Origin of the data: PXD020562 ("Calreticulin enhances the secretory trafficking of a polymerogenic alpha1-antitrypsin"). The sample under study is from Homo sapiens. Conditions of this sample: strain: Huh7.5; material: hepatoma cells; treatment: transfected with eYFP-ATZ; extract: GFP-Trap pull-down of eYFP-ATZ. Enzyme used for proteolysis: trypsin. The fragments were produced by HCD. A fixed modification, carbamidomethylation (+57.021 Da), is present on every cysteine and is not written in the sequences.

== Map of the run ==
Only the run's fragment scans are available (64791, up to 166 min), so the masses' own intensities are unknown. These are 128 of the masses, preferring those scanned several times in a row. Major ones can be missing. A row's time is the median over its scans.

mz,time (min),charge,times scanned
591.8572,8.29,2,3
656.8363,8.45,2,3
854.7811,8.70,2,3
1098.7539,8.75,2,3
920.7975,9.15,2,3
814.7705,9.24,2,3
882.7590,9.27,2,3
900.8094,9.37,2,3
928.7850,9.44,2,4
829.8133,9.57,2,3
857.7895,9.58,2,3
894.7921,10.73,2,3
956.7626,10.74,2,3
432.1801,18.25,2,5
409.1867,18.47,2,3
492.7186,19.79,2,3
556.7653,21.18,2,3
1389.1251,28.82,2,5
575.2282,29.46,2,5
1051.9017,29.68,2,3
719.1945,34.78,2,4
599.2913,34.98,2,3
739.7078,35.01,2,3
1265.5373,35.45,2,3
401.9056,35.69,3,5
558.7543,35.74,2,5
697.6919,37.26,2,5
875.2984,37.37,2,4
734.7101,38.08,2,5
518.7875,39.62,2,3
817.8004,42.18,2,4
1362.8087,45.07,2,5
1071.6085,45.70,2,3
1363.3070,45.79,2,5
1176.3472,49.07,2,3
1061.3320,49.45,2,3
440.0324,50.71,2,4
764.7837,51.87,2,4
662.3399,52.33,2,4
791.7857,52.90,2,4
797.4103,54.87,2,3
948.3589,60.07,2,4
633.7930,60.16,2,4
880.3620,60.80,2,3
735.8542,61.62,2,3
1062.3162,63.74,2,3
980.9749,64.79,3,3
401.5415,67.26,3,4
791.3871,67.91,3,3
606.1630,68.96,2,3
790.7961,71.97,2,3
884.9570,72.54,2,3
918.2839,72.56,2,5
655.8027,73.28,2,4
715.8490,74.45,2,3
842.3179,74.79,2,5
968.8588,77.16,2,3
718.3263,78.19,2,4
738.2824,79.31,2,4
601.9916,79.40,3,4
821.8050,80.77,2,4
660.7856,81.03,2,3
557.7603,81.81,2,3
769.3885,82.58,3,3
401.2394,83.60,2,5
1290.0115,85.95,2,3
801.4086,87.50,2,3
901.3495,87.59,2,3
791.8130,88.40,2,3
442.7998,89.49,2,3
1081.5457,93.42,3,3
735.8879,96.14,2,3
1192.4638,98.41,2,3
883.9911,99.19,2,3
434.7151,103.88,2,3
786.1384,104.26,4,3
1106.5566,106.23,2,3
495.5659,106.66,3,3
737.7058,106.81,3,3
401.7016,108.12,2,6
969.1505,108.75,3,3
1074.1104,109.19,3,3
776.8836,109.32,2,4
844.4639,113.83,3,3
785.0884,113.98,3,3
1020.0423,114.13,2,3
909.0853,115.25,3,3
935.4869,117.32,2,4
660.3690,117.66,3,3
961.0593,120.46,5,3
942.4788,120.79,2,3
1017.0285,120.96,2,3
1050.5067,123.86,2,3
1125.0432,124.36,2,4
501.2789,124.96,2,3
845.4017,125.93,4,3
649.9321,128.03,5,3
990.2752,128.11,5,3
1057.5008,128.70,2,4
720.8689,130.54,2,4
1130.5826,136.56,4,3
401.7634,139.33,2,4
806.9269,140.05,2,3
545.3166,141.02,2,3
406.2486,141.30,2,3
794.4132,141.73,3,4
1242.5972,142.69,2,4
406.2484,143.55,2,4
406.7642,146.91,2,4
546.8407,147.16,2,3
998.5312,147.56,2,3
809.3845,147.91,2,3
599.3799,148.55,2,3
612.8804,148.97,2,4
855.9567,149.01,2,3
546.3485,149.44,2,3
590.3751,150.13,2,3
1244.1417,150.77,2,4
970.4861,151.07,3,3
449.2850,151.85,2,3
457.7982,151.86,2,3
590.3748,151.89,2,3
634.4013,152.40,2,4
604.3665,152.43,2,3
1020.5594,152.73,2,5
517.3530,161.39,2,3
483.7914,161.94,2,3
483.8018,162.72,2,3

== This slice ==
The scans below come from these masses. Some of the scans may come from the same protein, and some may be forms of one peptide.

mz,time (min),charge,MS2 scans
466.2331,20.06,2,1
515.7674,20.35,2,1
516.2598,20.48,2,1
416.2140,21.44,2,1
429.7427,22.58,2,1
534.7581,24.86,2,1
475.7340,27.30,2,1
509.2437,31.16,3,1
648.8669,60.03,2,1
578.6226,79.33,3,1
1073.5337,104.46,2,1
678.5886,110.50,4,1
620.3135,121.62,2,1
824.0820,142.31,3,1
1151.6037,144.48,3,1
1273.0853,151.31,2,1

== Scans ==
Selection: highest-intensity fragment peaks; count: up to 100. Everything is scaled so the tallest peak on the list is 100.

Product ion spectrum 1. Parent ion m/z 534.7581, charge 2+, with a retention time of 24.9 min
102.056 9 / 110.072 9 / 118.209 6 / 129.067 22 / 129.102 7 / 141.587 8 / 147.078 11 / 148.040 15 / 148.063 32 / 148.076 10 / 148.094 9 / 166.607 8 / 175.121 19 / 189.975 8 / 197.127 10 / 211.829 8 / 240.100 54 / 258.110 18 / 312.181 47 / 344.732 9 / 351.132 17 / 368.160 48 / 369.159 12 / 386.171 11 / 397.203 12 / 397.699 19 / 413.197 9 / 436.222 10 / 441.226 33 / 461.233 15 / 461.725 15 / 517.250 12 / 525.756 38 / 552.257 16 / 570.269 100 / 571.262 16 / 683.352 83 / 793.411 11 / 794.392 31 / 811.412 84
Best candidate: EQQIEEHR [99%]
From: Drebrin (DBN1, Q16643)
Fragment matches: 102.06 (a1); 110.07 (imm H); 175.12 (y1); 240.10 (b2-H2O); 258.11 (b2); 312.18 (y2); 368.16 (b3-H2O); 386.17 (b3); 397.20 (y6-H2O^2); 397.70 (y6-NH3^2); 441.23 (y3); 461.23 (y7-H2O^2); 461.73 (y7-NH3^2); 525.76 (precursor-H2O^2); 552.26 (y4-H2O); 570.27 (y4); 683.35 (y5); 794.39 (y6-NH3); 811.41 (y6)

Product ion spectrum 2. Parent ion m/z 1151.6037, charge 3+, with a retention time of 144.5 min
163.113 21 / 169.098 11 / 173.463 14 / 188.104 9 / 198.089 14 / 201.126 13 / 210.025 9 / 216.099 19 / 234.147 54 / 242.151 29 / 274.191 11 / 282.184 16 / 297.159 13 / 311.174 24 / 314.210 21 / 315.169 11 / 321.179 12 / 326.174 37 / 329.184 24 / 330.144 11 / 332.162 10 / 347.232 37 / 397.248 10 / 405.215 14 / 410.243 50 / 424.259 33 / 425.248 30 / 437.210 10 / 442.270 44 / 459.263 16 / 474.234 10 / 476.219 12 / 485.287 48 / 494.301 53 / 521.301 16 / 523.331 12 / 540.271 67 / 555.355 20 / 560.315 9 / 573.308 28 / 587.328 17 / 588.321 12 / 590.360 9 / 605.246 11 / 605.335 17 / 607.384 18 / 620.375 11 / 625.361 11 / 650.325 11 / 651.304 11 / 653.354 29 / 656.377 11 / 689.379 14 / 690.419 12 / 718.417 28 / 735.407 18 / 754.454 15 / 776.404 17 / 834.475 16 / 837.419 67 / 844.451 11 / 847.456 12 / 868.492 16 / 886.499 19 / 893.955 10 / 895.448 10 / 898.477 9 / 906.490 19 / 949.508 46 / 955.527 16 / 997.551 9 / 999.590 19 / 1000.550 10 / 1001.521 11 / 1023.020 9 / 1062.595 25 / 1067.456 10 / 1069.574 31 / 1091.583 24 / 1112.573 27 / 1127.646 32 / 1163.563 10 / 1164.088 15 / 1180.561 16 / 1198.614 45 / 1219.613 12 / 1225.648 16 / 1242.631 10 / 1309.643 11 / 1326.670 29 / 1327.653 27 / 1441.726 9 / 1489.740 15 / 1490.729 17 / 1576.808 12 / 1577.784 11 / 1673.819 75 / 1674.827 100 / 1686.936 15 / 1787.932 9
Best candidate: IQSLIYPALQPLDVDLPSYQENSNFLFLSK [99%]
From: Arylacetamide deacetylase (AADAC, P22760)
Fragment matches: 234.15 (y2); 242.15 (b2); 282.18 (int. PAL); 311.17 (b3-H2O); 314.21 (int. SLI); 326.17 (int. PLD); 329.18 (b3); 332.16 (int. YPA); 347.23 (y3); 410.24 (int. PALQ); 424.26 (b4-H2O); 425.25 (b4-NH3); 442.27 (b4); 476.22 (int. PSYQ); 494.30 (y4); 540.27 (int. PLDVD); 555.36 (b5); 590.36 (y5-NH3); 607.38 (y5); 653.35 (int. PLDVDL); 690.42 (a6); 718.42 (b6); 754.45 (y6); 837.42 (y14^2); 868.49 (y7); 886.50 (b8); 893.96 (y15^2); 955.53 (y8); 999.59 (b9); 1069.57 (y9); 1127.65 (b10); 1198.61 (y10); 1309.64 (y11-NH3); 1326.67 (y11); 1489.74 (y12); 1673.82 (y14); 1674.83 (y14 13C)

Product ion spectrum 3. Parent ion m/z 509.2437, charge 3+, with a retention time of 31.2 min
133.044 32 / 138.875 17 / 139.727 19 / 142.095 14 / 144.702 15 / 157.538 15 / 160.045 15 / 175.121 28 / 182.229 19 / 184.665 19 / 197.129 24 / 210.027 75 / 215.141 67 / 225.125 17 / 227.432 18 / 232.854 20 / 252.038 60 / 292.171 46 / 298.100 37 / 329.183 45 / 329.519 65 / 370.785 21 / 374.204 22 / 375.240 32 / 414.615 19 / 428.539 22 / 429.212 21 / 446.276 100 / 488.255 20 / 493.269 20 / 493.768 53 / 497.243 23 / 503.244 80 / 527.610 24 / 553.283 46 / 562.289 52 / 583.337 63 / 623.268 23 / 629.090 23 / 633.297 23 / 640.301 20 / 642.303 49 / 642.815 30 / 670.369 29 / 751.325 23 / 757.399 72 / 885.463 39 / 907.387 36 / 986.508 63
Best candidate: ELCHTQSSHASLR [99%]
From: Ribosome-binding protein 1 (RRBP1, Q9P2E9)
Fragment matches: 133.04 (imm C(cam)); 175.12 (y1); 215.14 (a2); 225.13 (b2-H2O); 292.17 (y5^2); 298.10 (int. CH); 375.24 (y3); 428.54 (y11^3); 446.28 (y4); 503.24 (precursor-H2O^3); 553.28 (y10-H2O^2); 562.29 (y10^2); 583.34 (y5); 623.27 (b5-H2O); 633.30 (y11-H2O^2); 642.30 (y11^2); 670.37 (y6); 751.33 (b6-H2O); 757.40 (y7); 885.46 (y8); 986.51 (y9)

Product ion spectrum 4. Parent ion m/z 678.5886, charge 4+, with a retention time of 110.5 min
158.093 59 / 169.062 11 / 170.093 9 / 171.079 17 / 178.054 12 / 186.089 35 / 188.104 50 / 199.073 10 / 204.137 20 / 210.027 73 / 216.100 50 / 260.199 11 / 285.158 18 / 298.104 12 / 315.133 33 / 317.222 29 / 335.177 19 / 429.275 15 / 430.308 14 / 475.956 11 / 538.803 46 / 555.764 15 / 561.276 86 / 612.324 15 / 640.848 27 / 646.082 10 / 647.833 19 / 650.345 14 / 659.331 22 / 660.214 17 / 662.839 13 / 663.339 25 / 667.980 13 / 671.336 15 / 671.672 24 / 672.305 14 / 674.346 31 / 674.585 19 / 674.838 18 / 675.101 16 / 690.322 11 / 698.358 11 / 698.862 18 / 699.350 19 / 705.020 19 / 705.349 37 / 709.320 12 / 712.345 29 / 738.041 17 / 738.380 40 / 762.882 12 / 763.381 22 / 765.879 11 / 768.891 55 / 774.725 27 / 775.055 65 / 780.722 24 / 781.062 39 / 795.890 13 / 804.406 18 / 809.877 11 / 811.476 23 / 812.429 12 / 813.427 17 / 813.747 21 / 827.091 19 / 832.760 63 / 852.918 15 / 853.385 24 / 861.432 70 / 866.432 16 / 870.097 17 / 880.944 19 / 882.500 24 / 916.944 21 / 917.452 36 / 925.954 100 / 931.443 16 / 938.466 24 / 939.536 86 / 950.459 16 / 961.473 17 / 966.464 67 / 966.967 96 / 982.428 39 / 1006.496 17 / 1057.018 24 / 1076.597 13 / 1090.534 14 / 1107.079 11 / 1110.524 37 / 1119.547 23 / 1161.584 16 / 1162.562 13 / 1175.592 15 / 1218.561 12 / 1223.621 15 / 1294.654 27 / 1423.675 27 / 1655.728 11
Best candidate: NTGVQVTHNHVEDGFHGAFSFLGLK [99%]
From: Arylacetamide deacetylase (AADAC, P22760)
Fragment matches: 188.10 (a2); 199.07 (b2-NH3); 216.10 (b2); 260.20 (y2); 285.16 (int. GVQ); 317.22 (y3); 430.31 (y4); 538.80 (y10^2); 612.32 (y11^2); 640.85 (y12^2); 671.34 (y18^3); 671.67 (y18^3 13C); 674.35 (precursor-NH3^4); 698.36 (y13^2); 705.02 (y19^3); 705.35 (y19^3 13C); 712.35 (b20^3); 738.04 (y20^3); 738.38 (y20^3 13C); 762.88 (y14^2); 763.38 (y14^2 13C); 780.72 (y21^3); 781.06 (y21^3 13C); 809.88 (b15-NH3^2); 811.48 (y7); 812.43 (y15^2); 813.75 (y22^3); 832.76 (y23^3); 866.43 (y24^3); 880.94 (y16^2); 882.50 (y8); 939.54 (y9); 1006.50 (y18^2); 1057.02 (y19^2); 1076.60 (y10); 1161.58 (y21-H2O^2)
Probable second peptide in the scan: NAENAIEALKEYEPEMGK, charge 3, m/z 679.33; its peaks: 186.09 (b2); 204.14 (y2); 315.13 (b3); 335.18 (y3); 561.28 (y5); 853.39 (y7); 982.43 (y8); 1110.52 (y9)

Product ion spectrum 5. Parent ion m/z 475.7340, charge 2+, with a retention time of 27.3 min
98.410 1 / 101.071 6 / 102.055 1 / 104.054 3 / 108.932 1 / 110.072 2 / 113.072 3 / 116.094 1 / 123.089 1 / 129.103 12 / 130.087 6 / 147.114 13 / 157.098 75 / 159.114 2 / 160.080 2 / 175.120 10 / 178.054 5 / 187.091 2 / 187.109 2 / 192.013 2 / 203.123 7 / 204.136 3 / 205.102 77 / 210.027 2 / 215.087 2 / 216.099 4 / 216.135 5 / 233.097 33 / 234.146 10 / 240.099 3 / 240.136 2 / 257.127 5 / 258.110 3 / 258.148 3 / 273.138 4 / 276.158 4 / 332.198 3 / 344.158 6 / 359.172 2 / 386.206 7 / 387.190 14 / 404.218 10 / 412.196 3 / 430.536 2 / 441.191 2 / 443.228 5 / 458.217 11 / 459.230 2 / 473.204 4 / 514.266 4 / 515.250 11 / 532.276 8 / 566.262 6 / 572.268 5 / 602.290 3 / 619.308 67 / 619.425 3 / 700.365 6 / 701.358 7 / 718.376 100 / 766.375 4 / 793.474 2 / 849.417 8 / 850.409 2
Best candidate: TMVSQQEK [99%]
From: ATP-binding cassette sub-family D member 3 (ABCD3, P28288)
Fragment matches: 101.07 (imm Q); 102.06 (imm E); 104.05 (imm M); 129.10 (y1-H2O); 130.09 (y1-NH3); 147.11 (y1); 159.11 (int. VS-CO); 187.11 (int. VS); 205.10 (a2); 215.09 (b2-H2O); 216.10 (int. SQ); 233.10 (b2); 240.10 (int. QE-H2O); 257.13 (int. QQ); 258.11 (int. QE); 258.15 (y2-H2O); 276.16 (y2); 344.16 (int. SQQ); 386.21 (y3-H2O); 387.19 (y3-NH3); 404.22 (y3); 443.23 (int. VSQQ); 473.20 (int. SQQE); 514.27 (y4-H2O); 515.25 (y4-NH3); 532.28 (y4); 602.29 (y5-NH3); 619.31 (y5); 700.37 (y6-H2O); 701.36 (y6-NH3); 718.38 (y6); 849.42 (y7)

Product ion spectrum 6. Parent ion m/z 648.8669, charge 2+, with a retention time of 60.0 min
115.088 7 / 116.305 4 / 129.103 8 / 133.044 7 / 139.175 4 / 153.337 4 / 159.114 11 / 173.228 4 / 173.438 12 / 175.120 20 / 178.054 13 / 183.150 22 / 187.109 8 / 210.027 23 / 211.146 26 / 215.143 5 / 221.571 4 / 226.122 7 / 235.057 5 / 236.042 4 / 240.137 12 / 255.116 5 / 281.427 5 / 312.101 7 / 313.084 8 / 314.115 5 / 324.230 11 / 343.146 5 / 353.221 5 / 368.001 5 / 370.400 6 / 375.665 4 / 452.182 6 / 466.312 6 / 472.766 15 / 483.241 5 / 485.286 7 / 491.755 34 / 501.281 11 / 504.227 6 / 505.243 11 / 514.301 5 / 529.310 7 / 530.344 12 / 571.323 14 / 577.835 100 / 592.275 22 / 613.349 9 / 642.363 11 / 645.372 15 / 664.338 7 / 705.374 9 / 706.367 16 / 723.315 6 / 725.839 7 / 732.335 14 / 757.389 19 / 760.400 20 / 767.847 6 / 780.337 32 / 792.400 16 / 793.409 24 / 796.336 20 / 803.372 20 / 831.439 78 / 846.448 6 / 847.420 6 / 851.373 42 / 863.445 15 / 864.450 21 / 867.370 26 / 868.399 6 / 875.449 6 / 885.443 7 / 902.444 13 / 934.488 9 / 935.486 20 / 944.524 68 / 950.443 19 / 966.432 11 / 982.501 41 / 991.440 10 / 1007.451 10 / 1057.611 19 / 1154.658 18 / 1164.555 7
Best candidate: AAPLLADDNKLR [99%]
From: Arylacetamide deacetylase (AADAC, P22760)
Fragment matches: 115.09 (a2); 175.12 (y1); 240.14 (b3); 324.23 (int. PLL); 353.22 (b4); 466.31 (b5); 472.77 (y8^2); 529.31 (y9^2); 530.34 (y4); 577.84 (y10^2); 613.35 (y11^2); 645.37 (y5); 760.40 (y6); 831.44 (y7); 944.52 (y8); 1057.61 (y9); 1154.66 (y10)

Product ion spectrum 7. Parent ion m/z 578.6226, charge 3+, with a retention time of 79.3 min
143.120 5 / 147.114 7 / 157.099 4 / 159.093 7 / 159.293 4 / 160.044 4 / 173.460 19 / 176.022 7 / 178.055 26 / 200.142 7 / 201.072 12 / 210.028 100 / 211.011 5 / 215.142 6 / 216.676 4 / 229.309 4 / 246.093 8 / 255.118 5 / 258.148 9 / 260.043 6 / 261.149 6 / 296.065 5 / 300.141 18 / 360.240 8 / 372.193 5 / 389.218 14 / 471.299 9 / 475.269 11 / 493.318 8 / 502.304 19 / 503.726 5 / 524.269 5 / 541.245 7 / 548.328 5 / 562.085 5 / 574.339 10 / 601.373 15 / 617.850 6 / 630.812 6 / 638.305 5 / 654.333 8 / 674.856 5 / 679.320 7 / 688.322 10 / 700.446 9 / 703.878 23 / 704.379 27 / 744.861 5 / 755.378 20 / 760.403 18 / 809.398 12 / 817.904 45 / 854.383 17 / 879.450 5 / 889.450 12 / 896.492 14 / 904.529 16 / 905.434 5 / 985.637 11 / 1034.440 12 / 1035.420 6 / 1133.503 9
Best candidate: no peptide assigned

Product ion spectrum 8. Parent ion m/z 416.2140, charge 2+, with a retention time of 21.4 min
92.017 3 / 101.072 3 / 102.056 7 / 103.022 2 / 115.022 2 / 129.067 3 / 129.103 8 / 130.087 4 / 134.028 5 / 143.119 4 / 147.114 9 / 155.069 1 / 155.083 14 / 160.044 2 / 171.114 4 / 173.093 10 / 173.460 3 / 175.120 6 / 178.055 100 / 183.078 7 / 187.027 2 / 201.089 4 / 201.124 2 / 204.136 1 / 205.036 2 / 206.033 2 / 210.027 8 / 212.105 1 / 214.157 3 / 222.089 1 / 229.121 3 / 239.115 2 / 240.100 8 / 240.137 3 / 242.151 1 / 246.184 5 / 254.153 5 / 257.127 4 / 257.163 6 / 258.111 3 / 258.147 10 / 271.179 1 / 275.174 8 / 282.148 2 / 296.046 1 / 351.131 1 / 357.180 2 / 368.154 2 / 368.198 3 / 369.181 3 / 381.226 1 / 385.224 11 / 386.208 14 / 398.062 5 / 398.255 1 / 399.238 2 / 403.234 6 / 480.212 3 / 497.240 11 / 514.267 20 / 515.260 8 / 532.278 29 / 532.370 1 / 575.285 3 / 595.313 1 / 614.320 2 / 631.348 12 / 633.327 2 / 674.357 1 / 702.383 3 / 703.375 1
Best candidate: EAVEQQK [99%]
From: Ribosome-binding protein 1 (RRBP1, Q9P2E9)
Fragment matches: 101.07 (imm Q); 102.06 (a1); 129.10 (y1-H2O); 130.09 (y1-NH3); 147.11 (y1); 173.09 (a2); 183.08 (b2-H2O); 201.09 (b2); 257.16 (y2-H2O); 258.15 (y2-NH3); 275.17 (y2); 282.15 (b3-H2O); 357.18 (int. VEQ); 385.22 (y3-H2O); 386.21 (y3-NH3); 403.23 (y3); 514.27 (y4-H2O); 532.28 (y4); 614.32 (y5-NH3); 631.35 (y5); 702.38 (y6)

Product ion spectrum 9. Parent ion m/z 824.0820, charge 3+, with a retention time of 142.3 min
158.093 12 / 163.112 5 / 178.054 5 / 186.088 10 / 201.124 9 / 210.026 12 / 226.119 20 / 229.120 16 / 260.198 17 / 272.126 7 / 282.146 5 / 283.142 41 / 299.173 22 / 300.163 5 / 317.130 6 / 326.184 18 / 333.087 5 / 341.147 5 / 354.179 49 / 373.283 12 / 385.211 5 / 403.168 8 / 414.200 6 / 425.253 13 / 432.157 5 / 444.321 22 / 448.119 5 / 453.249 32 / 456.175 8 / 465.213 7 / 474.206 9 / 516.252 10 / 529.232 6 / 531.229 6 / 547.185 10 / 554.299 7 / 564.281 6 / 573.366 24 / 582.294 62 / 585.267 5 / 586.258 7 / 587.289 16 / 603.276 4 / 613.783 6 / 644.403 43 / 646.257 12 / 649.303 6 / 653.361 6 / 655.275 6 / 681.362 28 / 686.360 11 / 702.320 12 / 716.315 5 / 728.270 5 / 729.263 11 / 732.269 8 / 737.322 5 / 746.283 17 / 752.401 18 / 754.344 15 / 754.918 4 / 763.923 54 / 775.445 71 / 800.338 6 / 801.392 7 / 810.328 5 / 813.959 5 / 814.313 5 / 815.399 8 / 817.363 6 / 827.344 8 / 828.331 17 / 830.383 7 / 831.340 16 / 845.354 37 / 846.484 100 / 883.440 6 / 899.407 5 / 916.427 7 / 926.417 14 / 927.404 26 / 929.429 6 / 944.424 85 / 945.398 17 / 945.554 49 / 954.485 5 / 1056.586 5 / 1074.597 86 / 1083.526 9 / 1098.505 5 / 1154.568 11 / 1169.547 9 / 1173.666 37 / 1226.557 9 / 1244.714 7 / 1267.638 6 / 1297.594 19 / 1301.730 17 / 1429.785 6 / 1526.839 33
Best candidate: NAIDDGCVVPGAGAVEVAMAEALIK [99%]
From: T-complex protein 1 subunit zeta (CCT6A, P40227)
Fragment matches: 158.09 (a2); 186.09 (b2); 201.12 (int. ID-CO); 226.12 (int. PGA); 229.12 (int. ID); 260.20 (y2); 272.13 (int. AEA); 282.15 (b3-NH3); 283.14 (int. PGAG); 299.17 (b3); 317.13 (int. GCV); 333.09 (int. DGC); 354.18 (int. PGAGA); 373.28 (y3); 385.21 (int. AEAL); 403.17 (int. AMAE); 414.20 (b4); 432.16 (int. DGCV); 444.32 (y4); 448.12 (int. DDGC); 453.25 (int. PGAGAV); 529.23 (b5); 573.37 (y5); 586.26 (b6); 644.40 (y6); 728.27 (b7-H2O); 729.26 (b7-NH3); 746.28 (b7); 754.92 (y16-H2O^2); 763.92 (y16^2); 775.45 (y7); 817.36 (a8); 827.34 (b8-H2O); 828.33 (b8-NH3); 845.35 (b8); 846.48 (y8); 916.43 (a9); 926.42 (b9-H2O); 927.40 (b9-NH3); 944.42 (b9); 945.55 (y9); 1056.59 (y10-H2O); 1074.60 (y10); 1098.51 (b11); 1169.55 (b12); 1173.67 (y11); 1226.56 (b13); 1244.71 (y12); 1297.59 (b14); 1301.73 (y13); 1429.79 (y15); 1526.84 (y16)

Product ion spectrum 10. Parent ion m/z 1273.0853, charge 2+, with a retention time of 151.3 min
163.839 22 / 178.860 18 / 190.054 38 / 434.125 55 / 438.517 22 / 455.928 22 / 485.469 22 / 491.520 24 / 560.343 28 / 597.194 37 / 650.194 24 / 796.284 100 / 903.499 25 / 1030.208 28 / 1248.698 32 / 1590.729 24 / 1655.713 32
Best candidate: [+42.0106]-M[+15.9949]EDYQAAEETAFVVDEVSNIVK [90%]
From: Dynein light chain Tctex-type 1 (DYNLT1, P63172)
Fragment matches: 190.05 (b1); 434.13 (b3); 560.34 (y5); 597.19 (b4); 796.28 (b6); 1248.70 (y11)

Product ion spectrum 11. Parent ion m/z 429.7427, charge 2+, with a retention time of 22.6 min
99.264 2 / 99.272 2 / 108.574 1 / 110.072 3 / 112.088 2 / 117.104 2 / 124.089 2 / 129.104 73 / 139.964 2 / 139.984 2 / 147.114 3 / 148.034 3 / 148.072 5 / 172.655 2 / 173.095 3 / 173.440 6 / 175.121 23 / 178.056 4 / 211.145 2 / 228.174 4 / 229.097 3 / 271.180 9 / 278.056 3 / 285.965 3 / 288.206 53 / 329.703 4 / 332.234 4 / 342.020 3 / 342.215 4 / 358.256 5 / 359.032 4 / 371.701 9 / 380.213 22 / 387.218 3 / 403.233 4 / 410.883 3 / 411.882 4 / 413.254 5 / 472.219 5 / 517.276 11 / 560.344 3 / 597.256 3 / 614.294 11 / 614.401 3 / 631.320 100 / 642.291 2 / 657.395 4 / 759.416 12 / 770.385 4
Best candidate: VKNNDLR [99%]
From: Ribosome-binding protein 1 (RRBP1, Q9P2E9)
Fragment matches: 112.09 (imm R-NH3); 175.12 (y1); 211.15 (b2-NH3); 228.17 (b2); 229.10 (int. NN); 271.18 (y2-NH3); 288.21 (y2); 342.22 (b3); 371.70 (y6-NH3^2); 380.21 (y6^2); 403.23 (y3); 472.22 (int. KNND); 517.28 (y4); 614.29 (y5-NH3); 631.32 (y5); 759.42 (y6)

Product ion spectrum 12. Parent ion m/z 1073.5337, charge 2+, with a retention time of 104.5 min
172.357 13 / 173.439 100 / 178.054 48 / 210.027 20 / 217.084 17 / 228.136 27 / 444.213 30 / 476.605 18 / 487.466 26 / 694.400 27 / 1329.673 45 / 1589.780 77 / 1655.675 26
Best candidate: SELNLAMANHDIPPDAVPNK [60%]
From: Tudor domain-containing protein 5 (TDRD5, Q8NAT2), if the peptide is right
Fragment matches: 217.08 (b2); 444.21 (b4); 1589.78 (y15)

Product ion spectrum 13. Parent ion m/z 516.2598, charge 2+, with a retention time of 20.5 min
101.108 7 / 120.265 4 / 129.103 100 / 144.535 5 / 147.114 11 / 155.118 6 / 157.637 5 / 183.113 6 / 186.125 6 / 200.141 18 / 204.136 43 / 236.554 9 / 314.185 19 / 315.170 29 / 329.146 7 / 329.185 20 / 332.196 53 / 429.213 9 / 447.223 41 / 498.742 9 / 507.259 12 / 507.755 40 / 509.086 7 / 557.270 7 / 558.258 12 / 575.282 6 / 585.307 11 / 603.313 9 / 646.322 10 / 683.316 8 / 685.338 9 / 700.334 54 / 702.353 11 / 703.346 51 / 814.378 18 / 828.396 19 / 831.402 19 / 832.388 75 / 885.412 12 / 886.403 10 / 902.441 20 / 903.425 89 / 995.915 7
Best candidate: KAEGAQN[+0.9840]QGK [99%]
From: Ribosome-binding protein 1 (RRBP1, Q9P2E9)
Fragment matches: 101.11 (a1); 129.10 (y1-H2O); 147.11 (y1); 183.11 (b2-NH3); 186.13 (y2-H2O); 200.14 (b2); 204.14 (y2); 314.19 (y3-H2O); 315.17 (y3-NH3); 329.15 (int. AEGA); 329.19 (b3); 332.20 (y3); 429.21 (y4-H2O); 447.22 (y4); 507.26 (precursor-H2O^2); 507.76 (precursor-NH3^2); 558.26 (y5-NH3); 575.28 (y5); 585.31 (b6); 646.32 (y6); 700.33 (b7); 703.35 (y7); 814.38 (y8-H2O); 828.40 (b8); 832.39 (y8); 885.41 (b9); 886.40 (y9-NH3); 903.43 (y9)

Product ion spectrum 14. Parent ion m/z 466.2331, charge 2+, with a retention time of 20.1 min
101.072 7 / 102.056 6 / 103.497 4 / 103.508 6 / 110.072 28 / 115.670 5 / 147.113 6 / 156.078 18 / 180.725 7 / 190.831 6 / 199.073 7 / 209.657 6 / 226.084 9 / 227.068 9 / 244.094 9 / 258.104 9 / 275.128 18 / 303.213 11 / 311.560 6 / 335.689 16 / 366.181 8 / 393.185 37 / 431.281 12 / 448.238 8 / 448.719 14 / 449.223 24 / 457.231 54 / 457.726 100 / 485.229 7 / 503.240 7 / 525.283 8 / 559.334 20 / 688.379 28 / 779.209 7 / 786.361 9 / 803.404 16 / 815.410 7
Best candidate: QDEQQRK [99%]
From: Ribosome-binding protein 1 (RRBP1, Q9P2E9)
Fragment matches: 101.07 (a1); 102.06 (imm E); 147.11 (y1); 226.08 (b2-H2O); 227.07 (b2-NH3); 244.09 (b2); 303.21 (y2); 335.69 (y5-H2O^2); 393.19 (b6^2); 431.28 (y3); 457.23 (precursor-H2O^2); 457.73 (precursor-NH3^2); 559.33 (y4); 688.38 (y5); 803.40 (y6)

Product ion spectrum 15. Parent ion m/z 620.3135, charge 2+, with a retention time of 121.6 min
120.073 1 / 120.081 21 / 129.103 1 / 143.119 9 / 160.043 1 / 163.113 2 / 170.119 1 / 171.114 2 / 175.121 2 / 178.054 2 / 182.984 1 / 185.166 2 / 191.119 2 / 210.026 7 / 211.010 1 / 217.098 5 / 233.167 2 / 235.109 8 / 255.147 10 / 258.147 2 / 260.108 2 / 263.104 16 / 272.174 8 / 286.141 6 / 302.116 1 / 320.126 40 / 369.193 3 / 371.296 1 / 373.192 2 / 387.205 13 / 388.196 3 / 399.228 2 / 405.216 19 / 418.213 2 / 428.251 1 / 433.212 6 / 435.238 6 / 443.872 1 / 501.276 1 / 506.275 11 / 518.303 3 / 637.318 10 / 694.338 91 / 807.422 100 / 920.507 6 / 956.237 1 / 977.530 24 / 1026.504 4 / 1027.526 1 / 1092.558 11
Best candidate: FDGILGMAYPR [99%]
From: Cathepsin D (CTSD, P07339)
Fragment matches: 120.08 (imm F); 143.12 (int. GI-CO); 171.11 (int. GI); 175.12 (y1); 235.11 (a2); 255.15 (y2-NH3); 260.11 (int. GMA); 263.10 (b2); 272.17 (y2); 286.14 (int. DGI); 302.12 (b3-H2O); 320.13 (b3); 373.19 (int. LGMA); 399.23 (int. DGIL); 405.22 (a4); 418.21 (y3-NH3); 433.21 (b4); 435.24 (y3); 506.28 (y4); 637.32 (y5); 694.34 (y6); 807.42 (y7); 920.51 (y8); 977.53 (y9); 1092.56 (y10)

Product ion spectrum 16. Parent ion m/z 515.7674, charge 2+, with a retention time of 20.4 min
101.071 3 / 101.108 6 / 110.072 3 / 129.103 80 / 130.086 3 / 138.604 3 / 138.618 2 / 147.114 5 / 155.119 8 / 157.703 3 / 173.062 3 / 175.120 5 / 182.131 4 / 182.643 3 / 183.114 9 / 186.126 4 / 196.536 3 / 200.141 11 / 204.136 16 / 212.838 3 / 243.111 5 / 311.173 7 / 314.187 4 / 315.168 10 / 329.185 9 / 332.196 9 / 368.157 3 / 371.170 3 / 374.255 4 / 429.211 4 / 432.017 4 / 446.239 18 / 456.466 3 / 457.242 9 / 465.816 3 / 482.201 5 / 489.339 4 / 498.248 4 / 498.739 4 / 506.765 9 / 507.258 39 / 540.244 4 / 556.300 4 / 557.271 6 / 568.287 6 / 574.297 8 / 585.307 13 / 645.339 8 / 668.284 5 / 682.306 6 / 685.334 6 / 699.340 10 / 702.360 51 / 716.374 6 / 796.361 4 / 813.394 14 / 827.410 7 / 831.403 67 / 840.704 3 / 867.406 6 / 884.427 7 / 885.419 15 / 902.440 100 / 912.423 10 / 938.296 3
Compared with scan 13, this peptide measures about 0.98 Da lighter. The peaks in common include that scan's b2, b3, b6, y1, y2 and y3. Shifted by that mass: that scan's b7 to 699.34, b8 to 827.41, b9 to 884.43, y4 to 446.24, y5 to 574.30.
Best candidate: KAEGAQNQGK [99%]
From: Ribosome-binding protein 1 (RRBP1, Q9P2E9)
Fragment matches: 101.07 (imm Q); 101.11 (a1); 129.10 (y1-H2O); 130.09 (y1-NH3); 147.11 (y1); 182.13 (b2-H2O); 183.11 (b2-NH3); 186.13 (y2-H2O); 200.14 (b2); 204.14 (y2); 243.11 (int. QN); 311.17 (b3-H2O); 314.19 (y3-H2O); 315.17 (y3-NH3); 329.19 (b3); 332.20 (y3); 371.17 (int. QNQ); 429.21 (y4-NH3); 446.24 (y4); 457.24 (b5); 506.77 (precursor-H2O^2); 507.26 (precursor-NH3^2); 557.27 (y5-NH3); 574.30 (y5); 585.31 (b6); 645.34 (y6); 685.33 (y7-NH3); 699.34 (b7); 702.36 (y7); 813.39 (y8-H2O); 827.41 (b8); 831.40 (y8); 867.41 (b9-NH3); 884.43 (b9); 885.42 (y9-NH3); 902.44 (y9)

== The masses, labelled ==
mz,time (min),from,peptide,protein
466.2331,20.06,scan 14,QDEQQRK,RRBP1
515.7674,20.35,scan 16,KAEGAQNQGK,RRBP1
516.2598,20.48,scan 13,KAEGAQN[+0.9840]QGK,RRBP1
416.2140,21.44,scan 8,EAVEQQK,RRBP1
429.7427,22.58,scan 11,VKNNDLR,RRBP1
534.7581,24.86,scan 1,EQQIEEHR,DBN1
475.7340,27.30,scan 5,TMVSQQEK,ABCD3
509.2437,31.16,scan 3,ELCHTQSSHASLR,RRBP1
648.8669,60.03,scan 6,AAPLLADDNKLR,AADAC
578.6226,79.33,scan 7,not assigned,-
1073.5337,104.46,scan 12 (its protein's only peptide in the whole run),SELNLAMANHDIPPDAVPNK (uncertain),"TDRD5, if the peptide is right (rests on one peptide)"
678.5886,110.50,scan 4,NTGVQVTHNHVEDGFHGAFSFLGLK,AADAC
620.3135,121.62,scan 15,FDGILGMAYPR,CTSD
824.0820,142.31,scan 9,NAIDDGCVVPGAGAVEVAMAEALIK,CCT6A
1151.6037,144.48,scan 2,IQSLIYPALQPLDVDLPSYQENSNFLFLSK,AADAC
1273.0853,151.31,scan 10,[+42.0106]-M[+15.9949]EDYQAAEETAFVVDEVSNIVK,DYNLT1

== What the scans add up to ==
- Scans 2, 4 and 6: 3 peptides of Arylacetamide deacetylase (AADAC, P22760). These scans cover residues 214-243, 319-330 and 358-382 of its 399 residues.
- Scans 3, 8, 11, 13, 14 and 16: 5 peptides of Ribosome-binding protein 1 (RRBP1, Q9P2E9). These scans cover residues 261-270, 847-853, 890-902 and 1008-1021 of its 1410 residues.